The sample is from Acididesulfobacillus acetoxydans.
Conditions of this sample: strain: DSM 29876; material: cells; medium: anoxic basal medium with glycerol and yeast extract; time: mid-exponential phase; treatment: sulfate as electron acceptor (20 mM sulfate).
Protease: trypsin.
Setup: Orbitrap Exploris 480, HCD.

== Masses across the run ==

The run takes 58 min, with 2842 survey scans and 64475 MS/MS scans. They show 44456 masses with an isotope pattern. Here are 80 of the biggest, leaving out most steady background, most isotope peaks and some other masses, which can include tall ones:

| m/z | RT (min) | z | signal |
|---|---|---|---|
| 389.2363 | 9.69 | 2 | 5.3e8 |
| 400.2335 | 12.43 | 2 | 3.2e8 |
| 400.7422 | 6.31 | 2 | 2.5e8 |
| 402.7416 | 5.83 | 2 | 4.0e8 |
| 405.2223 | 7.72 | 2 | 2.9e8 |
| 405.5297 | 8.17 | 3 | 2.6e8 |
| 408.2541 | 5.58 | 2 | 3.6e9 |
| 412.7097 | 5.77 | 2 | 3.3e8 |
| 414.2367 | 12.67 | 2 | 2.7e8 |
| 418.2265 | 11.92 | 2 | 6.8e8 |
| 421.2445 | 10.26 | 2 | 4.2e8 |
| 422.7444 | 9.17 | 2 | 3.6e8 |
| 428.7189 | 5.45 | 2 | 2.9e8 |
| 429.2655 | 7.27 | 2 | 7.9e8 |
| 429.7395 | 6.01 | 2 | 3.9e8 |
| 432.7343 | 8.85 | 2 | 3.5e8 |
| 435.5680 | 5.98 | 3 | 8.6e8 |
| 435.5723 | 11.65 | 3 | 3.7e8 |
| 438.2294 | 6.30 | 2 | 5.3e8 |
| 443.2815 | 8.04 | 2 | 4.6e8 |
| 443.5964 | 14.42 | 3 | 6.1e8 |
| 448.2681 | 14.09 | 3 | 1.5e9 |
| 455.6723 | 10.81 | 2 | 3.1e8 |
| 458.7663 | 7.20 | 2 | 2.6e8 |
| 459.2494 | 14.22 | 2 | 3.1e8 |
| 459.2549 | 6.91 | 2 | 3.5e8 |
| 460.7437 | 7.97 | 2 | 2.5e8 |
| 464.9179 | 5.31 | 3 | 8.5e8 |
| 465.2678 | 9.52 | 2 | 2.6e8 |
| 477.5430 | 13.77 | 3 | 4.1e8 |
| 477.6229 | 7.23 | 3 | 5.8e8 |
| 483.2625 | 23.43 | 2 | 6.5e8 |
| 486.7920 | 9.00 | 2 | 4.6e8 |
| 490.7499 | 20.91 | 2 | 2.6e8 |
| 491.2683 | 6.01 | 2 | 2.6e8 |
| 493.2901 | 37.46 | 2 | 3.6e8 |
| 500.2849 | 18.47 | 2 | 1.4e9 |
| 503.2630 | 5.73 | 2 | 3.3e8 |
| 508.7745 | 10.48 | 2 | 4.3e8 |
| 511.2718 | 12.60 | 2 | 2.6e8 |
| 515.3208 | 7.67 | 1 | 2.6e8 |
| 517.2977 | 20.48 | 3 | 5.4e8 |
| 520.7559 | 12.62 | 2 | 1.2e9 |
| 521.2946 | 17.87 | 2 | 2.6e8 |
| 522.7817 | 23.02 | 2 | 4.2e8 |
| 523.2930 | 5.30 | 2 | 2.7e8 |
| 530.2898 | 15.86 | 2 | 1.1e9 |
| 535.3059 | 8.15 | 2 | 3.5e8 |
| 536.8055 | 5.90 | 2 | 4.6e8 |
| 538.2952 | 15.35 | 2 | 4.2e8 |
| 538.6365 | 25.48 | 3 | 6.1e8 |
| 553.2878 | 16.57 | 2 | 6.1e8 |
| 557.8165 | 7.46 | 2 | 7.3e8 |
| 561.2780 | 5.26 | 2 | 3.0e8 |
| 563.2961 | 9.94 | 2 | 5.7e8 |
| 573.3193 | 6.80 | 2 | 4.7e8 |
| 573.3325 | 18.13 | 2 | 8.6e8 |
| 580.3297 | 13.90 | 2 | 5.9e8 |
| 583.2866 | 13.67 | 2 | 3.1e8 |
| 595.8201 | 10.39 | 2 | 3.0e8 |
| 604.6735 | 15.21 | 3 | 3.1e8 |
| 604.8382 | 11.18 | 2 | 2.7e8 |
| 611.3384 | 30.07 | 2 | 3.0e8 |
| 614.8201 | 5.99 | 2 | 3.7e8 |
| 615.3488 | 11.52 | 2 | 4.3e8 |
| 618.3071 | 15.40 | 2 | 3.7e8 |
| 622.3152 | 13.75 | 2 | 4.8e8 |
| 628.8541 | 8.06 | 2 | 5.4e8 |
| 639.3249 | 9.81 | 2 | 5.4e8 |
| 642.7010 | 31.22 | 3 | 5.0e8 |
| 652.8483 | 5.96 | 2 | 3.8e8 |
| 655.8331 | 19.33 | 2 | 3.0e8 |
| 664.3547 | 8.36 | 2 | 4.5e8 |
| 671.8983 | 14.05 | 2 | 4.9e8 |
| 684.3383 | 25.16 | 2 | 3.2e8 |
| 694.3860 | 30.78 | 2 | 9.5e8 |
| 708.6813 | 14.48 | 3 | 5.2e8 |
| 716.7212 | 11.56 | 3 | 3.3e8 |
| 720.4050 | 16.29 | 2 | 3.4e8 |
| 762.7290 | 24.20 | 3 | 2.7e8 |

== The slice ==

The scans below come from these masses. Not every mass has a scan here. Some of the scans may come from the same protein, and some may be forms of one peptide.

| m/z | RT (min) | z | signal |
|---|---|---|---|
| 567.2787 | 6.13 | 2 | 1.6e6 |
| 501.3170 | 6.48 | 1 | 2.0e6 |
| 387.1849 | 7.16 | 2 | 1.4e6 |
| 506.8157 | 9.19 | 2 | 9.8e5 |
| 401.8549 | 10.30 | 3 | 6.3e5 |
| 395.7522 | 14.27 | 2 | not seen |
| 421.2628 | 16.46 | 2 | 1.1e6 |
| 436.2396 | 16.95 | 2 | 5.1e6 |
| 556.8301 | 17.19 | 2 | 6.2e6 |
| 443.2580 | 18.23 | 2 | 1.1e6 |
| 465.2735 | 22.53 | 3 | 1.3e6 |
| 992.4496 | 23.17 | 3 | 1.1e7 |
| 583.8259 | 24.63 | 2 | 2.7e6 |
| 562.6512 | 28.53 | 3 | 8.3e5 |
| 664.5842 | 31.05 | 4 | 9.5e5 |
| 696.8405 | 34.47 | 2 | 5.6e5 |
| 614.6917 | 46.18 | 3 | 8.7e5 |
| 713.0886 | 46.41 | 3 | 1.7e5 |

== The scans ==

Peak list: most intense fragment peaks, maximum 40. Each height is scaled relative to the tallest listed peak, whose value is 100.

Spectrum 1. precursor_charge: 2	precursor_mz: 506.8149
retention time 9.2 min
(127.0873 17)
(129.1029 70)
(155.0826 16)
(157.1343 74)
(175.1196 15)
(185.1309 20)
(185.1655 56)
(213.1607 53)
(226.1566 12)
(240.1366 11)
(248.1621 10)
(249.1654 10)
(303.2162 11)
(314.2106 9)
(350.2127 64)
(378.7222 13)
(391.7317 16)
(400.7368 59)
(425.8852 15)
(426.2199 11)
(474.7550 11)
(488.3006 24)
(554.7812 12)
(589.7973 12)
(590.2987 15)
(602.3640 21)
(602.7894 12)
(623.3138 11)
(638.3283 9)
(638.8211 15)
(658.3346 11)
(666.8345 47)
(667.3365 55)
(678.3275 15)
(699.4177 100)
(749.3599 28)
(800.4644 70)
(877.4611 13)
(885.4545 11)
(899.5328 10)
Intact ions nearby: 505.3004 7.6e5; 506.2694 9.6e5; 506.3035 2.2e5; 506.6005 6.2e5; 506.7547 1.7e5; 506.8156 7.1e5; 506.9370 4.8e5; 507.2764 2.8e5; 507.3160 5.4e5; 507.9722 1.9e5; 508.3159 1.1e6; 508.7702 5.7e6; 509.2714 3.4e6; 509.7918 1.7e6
Proposed peptide: LVTPGEKIR 0.99
Peak annotations: 127.0873 -> PG-CO internal, 155.0826 -> PG internal, 175.1196 -> y1, 185.1655 -> a2, 213.1607 -> b2, 314.2106 -> b3, 350.2127 -> y6^2, 391.7317 -> y7-H2O^2, 400.7368 -> y7^2, 602.3640 -> y5, 699.4177 -> y6, 800.4644 -> y7, 899.5328 -> y8

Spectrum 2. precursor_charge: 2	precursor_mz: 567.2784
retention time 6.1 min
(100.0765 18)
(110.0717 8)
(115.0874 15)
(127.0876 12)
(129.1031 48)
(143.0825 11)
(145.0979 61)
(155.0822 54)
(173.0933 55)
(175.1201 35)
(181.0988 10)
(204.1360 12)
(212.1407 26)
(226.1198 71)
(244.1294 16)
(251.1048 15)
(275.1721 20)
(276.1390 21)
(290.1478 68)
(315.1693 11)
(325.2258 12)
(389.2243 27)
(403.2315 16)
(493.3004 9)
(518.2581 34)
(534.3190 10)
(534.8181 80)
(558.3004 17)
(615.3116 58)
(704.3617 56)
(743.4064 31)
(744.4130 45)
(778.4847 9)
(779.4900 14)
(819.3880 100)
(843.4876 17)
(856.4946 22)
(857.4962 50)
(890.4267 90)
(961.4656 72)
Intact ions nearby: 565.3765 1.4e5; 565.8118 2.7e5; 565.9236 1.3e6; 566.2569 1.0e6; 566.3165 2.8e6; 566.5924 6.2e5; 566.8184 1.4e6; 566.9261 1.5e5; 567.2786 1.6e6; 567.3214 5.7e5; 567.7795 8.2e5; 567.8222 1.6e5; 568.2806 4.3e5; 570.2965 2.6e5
Proposed peptide: ATAADSVDQAGK 0.99
Peak annotations: 115.0874 -> AA-CO internal, 129.1031 -> y1-H2O, 143.0825 -> AA internal, 145.0979 -> a2, 155.0822 -> b2-H2O, 173.0933 -> b2, 204.1360 -> y2, 226.1198 -> b3-H2O, 244.1294 -> b3, 275.1721 -> y3, 315.1693 -> b4, 403.2315 -> y4, 518.2581 -> y5, 704.3617 -> y7, 819.3880 -> y8, 890.4267 -> y9, 961.4656 -> y10
Probable second peptide in the scan: M(ox)KIKPLDDR [z=2] - 175.1201 -> y1, 276.1390 -> b2, 290.1478 -> y2, 389.2243 -> b3, 615.3116 -> y5, 743.4064 -> y6, 856.4946 -> y7

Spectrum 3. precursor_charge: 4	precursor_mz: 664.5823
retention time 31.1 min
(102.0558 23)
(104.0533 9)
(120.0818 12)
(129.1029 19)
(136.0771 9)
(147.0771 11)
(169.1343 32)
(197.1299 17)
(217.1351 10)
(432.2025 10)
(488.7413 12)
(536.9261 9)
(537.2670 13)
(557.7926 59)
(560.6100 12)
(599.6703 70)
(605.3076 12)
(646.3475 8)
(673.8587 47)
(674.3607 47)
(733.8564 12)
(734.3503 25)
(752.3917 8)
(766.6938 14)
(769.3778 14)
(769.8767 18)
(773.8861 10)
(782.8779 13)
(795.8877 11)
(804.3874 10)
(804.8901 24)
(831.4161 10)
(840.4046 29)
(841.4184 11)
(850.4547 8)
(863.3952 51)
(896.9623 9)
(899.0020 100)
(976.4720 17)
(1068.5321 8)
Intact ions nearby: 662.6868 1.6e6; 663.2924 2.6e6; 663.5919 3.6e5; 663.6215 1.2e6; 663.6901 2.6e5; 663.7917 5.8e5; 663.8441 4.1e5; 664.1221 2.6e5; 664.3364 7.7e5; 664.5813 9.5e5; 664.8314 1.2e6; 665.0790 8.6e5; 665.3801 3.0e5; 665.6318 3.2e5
Proposed peptide: TREFAEELAAAGADRLGTSSGPALVQ with a potassium ion in place of a proton (+37.956 Da); the site is not settled 0.40
Peak annotations: 102.0558 -> E immonium, 120.0818 -> F immonium, 147.0771 -> y1, 432.2025 -> b7^2, 488.7413 -> b8^2, 605.3076 -> b5, 733.8564 -> y15^2, 734.3503 -> b6, 769.3778 -> y16^2, 769.8767 -> y16^2+i, 795.8877 -> y17-H2O^2, 804.8901 -> y17^2, 831.4161 -> y18-H2O^2, 840.4046 -> y18^2, 863.3952 -> b7, 896.9623 -> y19^2, 976.4720 -> b8

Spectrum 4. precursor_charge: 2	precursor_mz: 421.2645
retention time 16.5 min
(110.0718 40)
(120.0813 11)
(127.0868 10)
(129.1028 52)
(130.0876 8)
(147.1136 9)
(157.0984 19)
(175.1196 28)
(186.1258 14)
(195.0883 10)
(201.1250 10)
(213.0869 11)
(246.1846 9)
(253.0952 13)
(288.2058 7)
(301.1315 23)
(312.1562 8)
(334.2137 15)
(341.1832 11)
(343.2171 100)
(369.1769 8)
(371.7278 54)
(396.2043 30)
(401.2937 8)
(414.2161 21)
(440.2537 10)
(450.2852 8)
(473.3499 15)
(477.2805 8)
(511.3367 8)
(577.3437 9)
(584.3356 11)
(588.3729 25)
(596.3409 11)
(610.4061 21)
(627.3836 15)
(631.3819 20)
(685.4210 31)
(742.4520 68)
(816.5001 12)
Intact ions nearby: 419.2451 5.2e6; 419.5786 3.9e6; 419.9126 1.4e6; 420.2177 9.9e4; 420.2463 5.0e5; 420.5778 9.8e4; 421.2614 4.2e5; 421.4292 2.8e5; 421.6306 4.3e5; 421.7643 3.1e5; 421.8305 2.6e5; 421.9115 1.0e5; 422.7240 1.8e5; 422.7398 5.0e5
Proposed peptide: VGPDVKVK 0.99
Peak annotations: 129.1028 -> a2, 130.0876 -> y1-NH3, 147.1136 -> y1, 157.0984 -> b2, 213.0869 -> PD internal, 246.1846 -> y2, 312.1562 -> PDV internal, 334.2137 -> y6-H2O^2, 341.1832 -> a4, 343.2171 -> y6^2, 369.1769 -> b4, 371.7278 -> y7^2, 440.2537 -> PDVK internal, 473.3499 -> y4, 588.3729 -> y5, 596.3409 -> b6, 685.4210 -> y6, 742.4520 -> y7

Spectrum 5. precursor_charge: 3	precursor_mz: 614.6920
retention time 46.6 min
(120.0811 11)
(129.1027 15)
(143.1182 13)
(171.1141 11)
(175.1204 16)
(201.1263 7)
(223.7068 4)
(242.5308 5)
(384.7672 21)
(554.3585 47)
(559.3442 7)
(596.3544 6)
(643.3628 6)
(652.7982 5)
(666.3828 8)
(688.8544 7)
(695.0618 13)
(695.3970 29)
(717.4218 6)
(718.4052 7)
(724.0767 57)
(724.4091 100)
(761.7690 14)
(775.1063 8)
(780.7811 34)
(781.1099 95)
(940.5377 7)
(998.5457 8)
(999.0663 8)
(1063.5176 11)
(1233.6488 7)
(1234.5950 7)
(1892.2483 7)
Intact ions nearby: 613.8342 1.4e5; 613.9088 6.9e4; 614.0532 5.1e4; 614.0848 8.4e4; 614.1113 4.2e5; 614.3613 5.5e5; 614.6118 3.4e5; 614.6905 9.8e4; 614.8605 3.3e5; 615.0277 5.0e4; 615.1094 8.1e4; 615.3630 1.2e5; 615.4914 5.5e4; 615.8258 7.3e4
Proposed peptide: no peptide assigned

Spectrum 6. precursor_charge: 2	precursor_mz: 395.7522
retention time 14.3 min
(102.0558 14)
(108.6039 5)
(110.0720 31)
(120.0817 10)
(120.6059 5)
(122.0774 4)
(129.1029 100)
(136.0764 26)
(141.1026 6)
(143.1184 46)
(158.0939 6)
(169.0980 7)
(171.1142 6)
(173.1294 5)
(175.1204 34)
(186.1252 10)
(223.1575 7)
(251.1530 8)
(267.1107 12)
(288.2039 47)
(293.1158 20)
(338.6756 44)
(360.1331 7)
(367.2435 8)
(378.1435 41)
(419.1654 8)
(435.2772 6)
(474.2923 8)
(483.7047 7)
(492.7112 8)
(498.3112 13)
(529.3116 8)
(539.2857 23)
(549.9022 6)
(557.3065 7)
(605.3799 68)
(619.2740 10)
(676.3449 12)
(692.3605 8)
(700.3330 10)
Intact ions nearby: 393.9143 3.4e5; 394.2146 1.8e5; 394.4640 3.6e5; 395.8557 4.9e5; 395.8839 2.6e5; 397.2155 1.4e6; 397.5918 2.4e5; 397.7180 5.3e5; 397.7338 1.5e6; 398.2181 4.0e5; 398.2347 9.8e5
Proposed peptide: GKGLLFR 0.95
Peak annotations: 120.0817 -> F immonium, 158.0939 -> y1-NH3, 169.0980 -> b2-NH3, 175.1204 -> y1, 186.1252 -> b2, 367.2435 -> y6^2, 435.2772 -> y3, 605.3799 -> y5

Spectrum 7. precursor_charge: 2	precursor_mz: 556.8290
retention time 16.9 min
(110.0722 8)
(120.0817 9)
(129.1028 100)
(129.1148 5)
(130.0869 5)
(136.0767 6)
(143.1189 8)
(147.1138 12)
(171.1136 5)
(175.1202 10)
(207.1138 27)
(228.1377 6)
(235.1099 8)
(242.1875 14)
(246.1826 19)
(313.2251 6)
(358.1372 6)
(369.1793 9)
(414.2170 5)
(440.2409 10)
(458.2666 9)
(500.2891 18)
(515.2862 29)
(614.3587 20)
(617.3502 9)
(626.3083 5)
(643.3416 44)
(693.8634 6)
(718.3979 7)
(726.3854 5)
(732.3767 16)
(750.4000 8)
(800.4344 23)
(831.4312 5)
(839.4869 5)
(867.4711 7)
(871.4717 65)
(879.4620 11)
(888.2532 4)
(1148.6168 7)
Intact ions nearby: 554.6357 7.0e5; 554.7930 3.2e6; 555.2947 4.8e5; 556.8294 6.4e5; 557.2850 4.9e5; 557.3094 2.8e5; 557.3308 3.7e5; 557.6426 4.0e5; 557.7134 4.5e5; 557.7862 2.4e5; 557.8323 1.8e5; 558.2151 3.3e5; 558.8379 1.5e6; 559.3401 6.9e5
Proposed peptide: LKAWVGPDVK 0.99
Peak annotations: 129.1028 -> y1-H2O, 130.0869 -> y1-NH3, 147.1138 -> y1, 242.1875 -> b2, 246.1826 -> y2, 313.2251 -> b3, 369.1793 -> VGPD internal, 414.2170 -> AWVG internal, 458.2666 -> y4, 500.2891 -> y9^2, 515.2862 -> y5, 614.3587 -> y6, 800.4344 -> y7, 839.4869 -> a8, 867.4711 -> b8, 871.4717 -> y8

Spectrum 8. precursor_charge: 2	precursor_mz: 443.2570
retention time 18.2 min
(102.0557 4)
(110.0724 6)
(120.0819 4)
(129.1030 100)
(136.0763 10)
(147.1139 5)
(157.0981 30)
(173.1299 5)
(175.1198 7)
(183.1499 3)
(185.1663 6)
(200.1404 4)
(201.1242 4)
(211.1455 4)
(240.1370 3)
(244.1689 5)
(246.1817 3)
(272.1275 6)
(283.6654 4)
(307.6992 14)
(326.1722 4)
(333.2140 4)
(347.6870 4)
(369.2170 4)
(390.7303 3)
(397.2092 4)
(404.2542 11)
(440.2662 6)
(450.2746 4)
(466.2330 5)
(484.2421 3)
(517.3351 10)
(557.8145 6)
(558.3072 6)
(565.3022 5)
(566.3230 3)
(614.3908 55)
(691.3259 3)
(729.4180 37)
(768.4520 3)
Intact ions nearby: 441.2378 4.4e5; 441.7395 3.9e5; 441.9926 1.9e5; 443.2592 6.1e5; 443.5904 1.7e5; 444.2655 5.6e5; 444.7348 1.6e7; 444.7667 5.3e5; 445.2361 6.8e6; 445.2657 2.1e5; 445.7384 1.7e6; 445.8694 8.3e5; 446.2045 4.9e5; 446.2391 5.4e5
Proposed peptide: GVDPLASVK 0.99
Peak annotations: 129.1030 -> a2, 147.1139 -> y1, 157.0981 -> b2, 183.1499 -> PL-CO internal, 211.1455 -> PL internal, 246.1817 -> y2, 272.1275 -> b3, 307.6992 -> y6^2, 326.1722 -> DPL internal, 333.2140 -> y3, 369.2170 -> PLAS internal, 397.2092 -> DPLA internal, 404.2542 -> y4, 517.3351 -> y5, 614.3908 -> y6, 729.4180 -> y7

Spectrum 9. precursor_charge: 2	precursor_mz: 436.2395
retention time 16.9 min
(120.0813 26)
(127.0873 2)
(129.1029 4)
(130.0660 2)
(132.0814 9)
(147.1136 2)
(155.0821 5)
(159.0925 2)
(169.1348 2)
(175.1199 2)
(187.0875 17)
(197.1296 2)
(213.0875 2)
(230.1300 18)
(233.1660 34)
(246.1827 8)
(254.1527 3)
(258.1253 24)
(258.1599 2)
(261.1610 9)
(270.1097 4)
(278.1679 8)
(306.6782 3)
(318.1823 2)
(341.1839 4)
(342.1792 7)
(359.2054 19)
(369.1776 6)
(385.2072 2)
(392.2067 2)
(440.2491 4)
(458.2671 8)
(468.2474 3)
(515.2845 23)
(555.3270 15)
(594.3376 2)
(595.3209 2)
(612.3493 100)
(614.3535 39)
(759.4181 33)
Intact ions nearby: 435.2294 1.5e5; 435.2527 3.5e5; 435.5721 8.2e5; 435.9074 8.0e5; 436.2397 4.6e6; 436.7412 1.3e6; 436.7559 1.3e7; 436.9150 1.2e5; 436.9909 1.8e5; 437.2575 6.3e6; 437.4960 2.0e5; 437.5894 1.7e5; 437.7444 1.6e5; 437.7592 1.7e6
Compared with scan 7, this peptide measures about 241.18 Da lighter. Recurring here: that scan's y1, y2, y4, y5 and y6.
Proposed peptide: AWVGPDVK 0.99
Peak annotations: 129.1029 -> y1-H2O, 147.1136 -> y1, 159.0925 -> W immonium, 230.1300 -> a2, 246.1827 -> y2, 254.1527 -> VGP internal, 258.1253 -> b2, 270.1097 -> GPD internal, 369.1776 -> VGPD internal, 392.2067 -> y7-NH3^2, 440.2491 -> y4-H2O, 458.2671 -> y4, 515.2845 -> y5, 614.3535 -> y6
Probable second peptide in the scan: IFGPVPSR [z=2] - 175.1199 -> y1, 261.1610 -> b2, 318.1823 -> b3, 359.2054 -> y3, 555.3270 -> y5, 612.3493 -> y6, 759.4181 -> y7

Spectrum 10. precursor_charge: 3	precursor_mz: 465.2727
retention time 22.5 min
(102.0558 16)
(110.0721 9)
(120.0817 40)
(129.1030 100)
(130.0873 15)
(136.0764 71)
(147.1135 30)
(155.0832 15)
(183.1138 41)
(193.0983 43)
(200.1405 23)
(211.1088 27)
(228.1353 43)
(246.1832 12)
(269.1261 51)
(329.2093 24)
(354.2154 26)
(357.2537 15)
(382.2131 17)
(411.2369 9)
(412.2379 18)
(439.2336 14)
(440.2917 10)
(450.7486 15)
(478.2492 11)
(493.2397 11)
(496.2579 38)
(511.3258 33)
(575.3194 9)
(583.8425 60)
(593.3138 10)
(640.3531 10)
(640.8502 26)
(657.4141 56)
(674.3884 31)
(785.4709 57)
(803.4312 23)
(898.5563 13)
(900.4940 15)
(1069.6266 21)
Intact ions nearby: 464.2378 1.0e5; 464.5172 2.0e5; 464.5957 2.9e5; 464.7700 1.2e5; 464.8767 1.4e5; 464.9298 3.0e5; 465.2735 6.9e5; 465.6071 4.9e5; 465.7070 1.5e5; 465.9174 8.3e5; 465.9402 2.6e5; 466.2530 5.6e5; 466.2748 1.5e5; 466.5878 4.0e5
Proposed peptide: LNPGNIGAPWKVK 0.99
Peak annotations: 129.1030 -> y1-H2O, 130.0873 -> y1-NH3, 147.1135 -> y1, 155.0832 -> PG internal, 200.1405 -> a2, 211.1088 -> b2-NH3, 228.1353 -> b2, 246.1832 -> y2, 269.1261 -> NPG internal, 329.2093 -> y5^2, 354.2154 -> a4, 357.2537 -> y3-NH3, 382.2131 -> b4, 412.2379 -> PWK internal, 439.2336 -> PGNIG internal, 478.2492 -> b5-H2O, 496.2579 -> b5, 575.3194 -> y11-NH3^2, 583.8425 -> y11^2, 657.4141 -> y5, 785.4709 -> y7, 898.5563 -> y8, 1069.6266 -> y10

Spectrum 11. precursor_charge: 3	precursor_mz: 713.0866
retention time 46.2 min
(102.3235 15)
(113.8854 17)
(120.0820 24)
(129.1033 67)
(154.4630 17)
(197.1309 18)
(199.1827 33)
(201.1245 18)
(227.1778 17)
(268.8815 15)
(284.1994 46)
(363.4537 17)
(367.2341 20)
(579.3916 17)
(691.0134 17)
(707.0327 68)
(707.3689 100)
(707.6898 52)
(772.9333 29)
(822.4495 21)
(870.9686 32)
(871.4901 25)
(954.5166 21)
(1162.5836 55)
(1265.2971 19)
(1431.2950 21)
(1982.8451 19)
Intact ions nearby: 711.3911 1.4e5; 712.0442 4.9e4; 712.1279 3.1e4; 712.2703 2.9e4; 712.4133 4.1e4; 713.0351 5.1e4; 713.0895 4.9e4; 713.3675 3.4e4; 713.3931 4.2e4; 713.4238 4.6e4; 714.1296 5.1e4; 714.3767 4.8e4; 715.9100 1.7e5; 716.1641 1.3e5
Proposed peptide: ILGLPVLGVIPDFKLEERE 0.90
Peak annotations: 120.0820 -> F immonium, 197.1309 -> PV internal, 199.1827 -> a2, 227.1778 -> b2, 284.1994 -> b3, 367.2341 -> GLPV internal, 579.3916 -> PVLGVI internal, 707.3689 -> y12-H2O^2, 772.9333 -> y13^2, 822.4495 -> y14^2, 870.9686 -> y15^2, 1162.5836 -> y9

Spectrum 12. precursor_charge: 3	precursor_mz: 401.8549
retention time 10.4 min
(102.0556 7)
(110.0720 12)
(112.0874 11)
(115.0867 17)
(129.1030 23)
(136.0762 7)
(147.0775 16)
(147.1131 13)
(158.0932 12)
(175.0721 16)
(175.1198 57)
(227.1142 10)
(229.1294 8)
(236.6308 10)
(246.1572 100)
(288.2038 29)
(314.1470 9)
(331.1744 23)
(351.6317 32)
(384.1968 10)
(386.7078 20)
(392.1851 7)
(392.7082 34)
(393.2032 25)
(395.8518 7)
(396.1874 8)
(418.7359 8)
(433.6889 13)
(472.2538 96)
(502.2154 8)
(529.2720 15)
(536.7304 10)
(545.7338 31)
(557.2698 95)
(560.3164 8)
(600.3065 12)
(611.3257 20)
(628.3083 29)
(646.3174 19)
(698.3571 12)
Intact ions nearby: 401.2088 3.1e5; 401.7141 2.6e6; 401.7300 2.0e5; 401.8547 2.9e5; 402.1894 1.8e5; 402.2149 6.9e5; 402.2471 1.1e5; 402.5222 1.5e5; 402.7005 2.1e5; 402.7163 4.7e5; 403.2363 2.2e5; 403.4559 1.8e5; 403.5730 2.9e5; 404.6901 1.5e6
Proposed peptide: no confident match

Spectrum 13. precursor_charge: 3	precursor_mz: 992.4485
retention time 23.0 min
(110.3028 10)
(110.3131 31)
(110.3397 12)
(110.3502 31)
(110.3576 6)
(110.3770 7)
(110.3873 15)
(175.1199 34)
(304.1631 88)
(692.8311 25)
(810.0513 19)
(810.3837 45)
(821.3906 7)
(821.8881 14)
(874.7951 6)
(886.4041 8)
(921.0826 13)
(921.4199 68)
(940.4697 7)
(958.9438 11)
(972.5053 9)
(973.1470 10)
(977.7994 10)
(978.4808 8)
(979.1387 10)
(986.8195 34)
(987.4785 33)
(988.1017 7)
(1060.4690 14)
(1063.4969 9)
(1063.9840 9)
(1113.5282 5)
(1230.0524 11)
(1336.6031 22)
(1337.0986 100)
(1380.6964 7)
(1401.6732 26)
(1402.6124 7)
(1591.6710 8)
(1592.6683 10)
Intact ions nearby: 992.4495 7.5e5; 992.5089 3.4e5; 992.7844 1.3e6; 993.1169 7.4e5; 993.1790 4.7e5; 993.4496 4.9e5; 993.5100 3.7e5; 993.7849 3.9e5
Proposed peptide: VDMSDWVSREEAGEPARPAAGSGSGGDER 0.60
Peak annotations: 175.1199 -> y1, 304.1631 -> y2, 692.8311 -> y15^2, 821.3906 -> y18^2, 821.8881 -> y18^2+i, 921.0826 -> y27^3, 1060.4690 -> y12, 1063.4969 -> y22-NH3^2, 1336.6031 -> b27^2, 1591.6710 -> b14, 1592.6683 -> b14+i

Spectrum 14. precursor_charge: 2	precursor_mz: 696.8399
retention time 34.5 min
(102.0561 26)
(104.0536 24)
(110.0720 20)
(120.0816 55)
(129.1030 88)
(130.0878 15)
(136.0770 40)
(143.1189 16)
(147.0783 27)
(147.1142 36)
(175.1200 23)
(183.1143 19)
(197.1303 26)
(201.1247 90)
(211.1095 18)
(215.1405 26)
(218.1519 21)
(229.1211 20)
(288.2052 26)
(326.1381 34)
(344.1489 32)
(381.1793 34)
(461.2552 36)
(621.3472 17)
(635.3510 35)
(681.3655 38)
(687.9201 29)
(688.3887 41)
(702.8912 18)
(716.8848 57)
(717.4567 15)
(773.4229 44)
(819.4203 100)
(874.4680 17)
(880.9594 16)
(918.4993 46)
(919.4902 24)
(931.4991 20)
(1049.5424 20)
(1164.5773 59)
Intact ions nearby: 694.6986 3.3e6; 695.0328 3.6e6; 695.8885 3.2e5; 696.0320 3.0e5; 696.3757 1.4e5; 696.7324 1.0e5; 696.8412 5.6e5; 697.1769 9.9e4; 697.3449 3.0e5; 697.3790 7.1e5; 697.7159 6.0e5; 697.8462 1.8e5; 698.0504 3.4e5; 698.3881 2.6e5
Proposed peptide: EVDMVMNLGWAK 0.99
Peak annotations: 102.0561 -> a1, 104.0536 -> M immonium, 129.1030 -> y1-H2O, 130.0878 -> y1-NH3, 147.1142 -> y1, 201.1247 -> a2, 211.1095 -> b2-H2O, 218.1519 -> y2, 229.1211 -> b2, 326.1381 -> b3-H2O, 344.1489 -> b3, 461.2552 -> y4, 688.3887 -> y6, 819.4203 -> y7, 918.4993 -> y8, 1049.5424 -> y9, 1164.5773 -> y10

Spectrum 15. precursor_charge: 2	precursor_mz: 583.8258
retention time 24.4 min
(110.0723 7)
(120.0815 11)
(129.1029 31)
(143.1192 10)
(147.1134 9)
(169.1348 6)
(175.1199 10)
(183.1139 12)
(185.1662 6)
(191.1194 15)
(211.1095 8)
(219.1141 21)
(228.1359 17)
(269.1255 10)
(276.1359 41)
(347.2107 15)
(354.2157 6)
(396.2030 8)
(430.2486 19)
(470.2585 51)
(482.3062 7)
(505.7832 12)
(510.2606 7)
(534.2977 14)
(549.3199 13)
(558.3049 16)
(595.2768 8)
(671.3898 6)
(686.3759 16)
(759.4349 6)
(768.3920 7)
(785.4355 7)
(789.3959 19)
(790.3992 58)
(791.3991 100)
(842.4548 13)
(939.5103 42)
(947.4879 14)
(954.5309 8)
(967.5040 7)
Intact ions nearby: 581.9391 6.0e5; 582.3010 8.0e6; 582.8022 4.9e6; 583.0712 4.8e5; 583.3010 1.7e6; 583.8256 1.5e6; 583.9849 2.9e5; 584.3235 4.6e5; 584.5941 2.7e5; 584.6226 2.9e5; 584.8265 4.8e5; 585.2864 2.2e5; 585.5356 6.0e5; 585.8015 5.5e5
Relative to scan 10, this peptide measures about 227.16 Da lighter. Recurring here: that scan's b2 and y1. Moved by the same mass, divided by the ion's charge: scan 10's y5 to 430.2486 (y3 here), y7 to 558.3049 (y5 here), y8 to 671.3898 (y6 here), y10 to 842.4548 (y8 here), y11^2 to 470.2585 (y9^2 here).
Proposed peptide: LNPGNIGAPWK 0.99
Peak annotations: 129.1029 -> y1-H2O, 147.1134 -> y1, 211.1095 -> b2-NH3, 228.1359 -> b2, 269.1255 -> NPG internal, 430.2486 -> y3, 470.2585 -> y9^2, 558.3049 -> y5, 671.3898 -> y6, 785.4355 -> y7, 842.4548 -> y8, 939.5103 -> y9

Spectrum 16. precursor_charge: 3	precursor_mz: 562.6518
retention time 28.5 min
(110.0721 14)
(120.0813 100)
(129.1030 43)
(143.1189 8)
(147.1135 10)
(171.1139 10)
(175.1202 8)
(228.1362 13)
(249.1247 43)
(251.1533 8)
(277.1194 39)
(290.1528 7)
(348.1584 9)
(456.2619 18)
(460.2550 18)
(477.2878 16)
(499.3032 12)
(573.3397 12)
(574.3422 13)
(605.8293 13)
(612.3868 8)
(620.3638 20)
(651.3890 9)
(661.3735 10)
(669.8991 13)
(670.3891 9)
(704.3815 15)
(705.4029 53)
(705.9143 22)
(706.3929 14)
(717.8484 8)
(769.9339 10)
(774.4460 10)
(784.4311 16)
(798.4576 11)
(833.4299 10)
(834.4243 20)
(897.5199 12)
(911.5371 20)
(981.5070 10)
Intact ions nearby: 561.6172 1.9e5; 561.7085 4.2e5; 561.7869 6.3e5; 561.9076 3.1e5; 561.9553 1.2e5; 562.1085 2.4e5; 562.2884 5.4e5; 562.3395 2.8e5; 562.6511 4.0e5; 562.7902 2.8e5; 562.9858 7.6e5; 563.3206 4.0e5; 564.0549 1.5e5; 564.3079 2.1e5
Proposed peptide: FEAVAEKLFTGAFKK 0.99
Peak annotations: 120.0813 -> F immonium, 129.1030 -> y1-H2O, 143.1189 -> AV-CO internal, 147.1135 -> y1, 171.1139 -> AV internal, 249.1247 -> a2, 277.1194 -> b2, 348.1584 -> b3, 620.3638 -> y11^2, 651.3890 -> y6, 661.3735 -> y12-NH3^2, 669.8991 -> y12^2, 705.4029 -> y13^2, 769.9339 -> y14^2, 798.4576 -> y7, 911.5371 -> y8
Probable second peptide in the scan: AAFEMIGEVR [z=2] - 175.1202 -> y1, 290.1528 -> b3, 460.2550 -> y4, 573.3397 -> y5, 704.3815 -> y6, 833.4299 -> y7

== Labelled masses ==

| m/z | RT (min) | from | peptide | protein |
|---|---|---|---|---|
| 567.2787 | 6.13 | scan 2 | ATAADSVDQAGK | Capsular polysaccharide biosynthesis protein (A0A8S0X1I8) |
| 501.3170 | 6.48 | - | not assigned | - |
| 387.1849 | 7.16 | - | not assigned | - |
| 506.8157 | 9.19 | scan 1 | LVTPGEKIR | FHA domain-containing protein (A0A8S0Y025) |
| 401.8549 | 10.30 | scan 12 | not assigned | - |
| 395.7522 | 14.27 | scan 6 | GKGLLFR | ispG |
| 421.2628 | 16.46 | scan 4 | VGPDVKVK | deoC |
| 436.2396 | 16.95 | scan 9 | AWVGPDVK | deoC |
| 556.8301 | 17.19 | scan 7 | LKAWVGPDVK | deoC |
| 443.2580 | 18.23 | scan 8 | GVDPLASVK | Dimethyl sulfoxide reductase DmsA (A0A8S0XWP5) |
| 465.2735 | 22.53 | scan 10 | LNPGNIGAPWKVK | ispG |
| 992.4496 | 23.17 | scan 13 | VDMSDWVSREEAGEPARPAAGSGSGGDER (uncertain) | metG, if the peptide is right |
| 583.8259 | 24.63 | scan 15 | LNPGNIGAPWK | ispG |
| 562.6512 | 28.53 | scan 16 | FEAVAEKLFTGAFKK | FHA domain-containing protein (A0A8S0Y025) |
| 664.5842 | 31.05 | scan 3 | TREFAEELAAAGADRLGTSSGPALVQ plus a potassium ion in place of a proton (+37.956 Da), site not determined (only a guess) | deoC, if the peptide is right |
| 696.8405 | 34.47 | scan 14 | EVDMVMNLGWAK | deoC |
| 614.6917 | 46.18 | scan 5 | not assigned | - |
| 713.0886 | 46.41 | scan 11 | ILGLPVLGVIPDFKLEERE | Capsular polysaccharide biosynthesis protein (A0A8S0X1I8) |

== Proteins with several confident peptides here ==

- Scans 1 and 16: 2 peptides of FHA domain-containing protein (DEACI_0834, A0A8S0Y025). These scans cover residues 13-27 and 247-255 of its 265 residues.
- Scans 2 and 11: 2 peptides of Capsular polysaccharide biosynthesis protein (DEACI_2067, A0A8S0X1I8). These scans cover residues 57-68 and 217-235 of its 235 residues.
- Scans 4, 7, 9 and 14: 4 peptides of Deoxyribose-phosphate aldolase (deoC, A0A8S0Y0U5). These scans cover residues 87-98 and 171-182 of its 214 residues. Scan 3 may belong here too.
- Scans 6, 10 and 15: 3 peptides of 4-hydroxy-3-methylbut-2-en-1-yl diphosphate synthase (flavodoxin) (ispG, A0A8S0Y3Y1). These scans cover residues 100-112 and 321-327 of its 357 residues.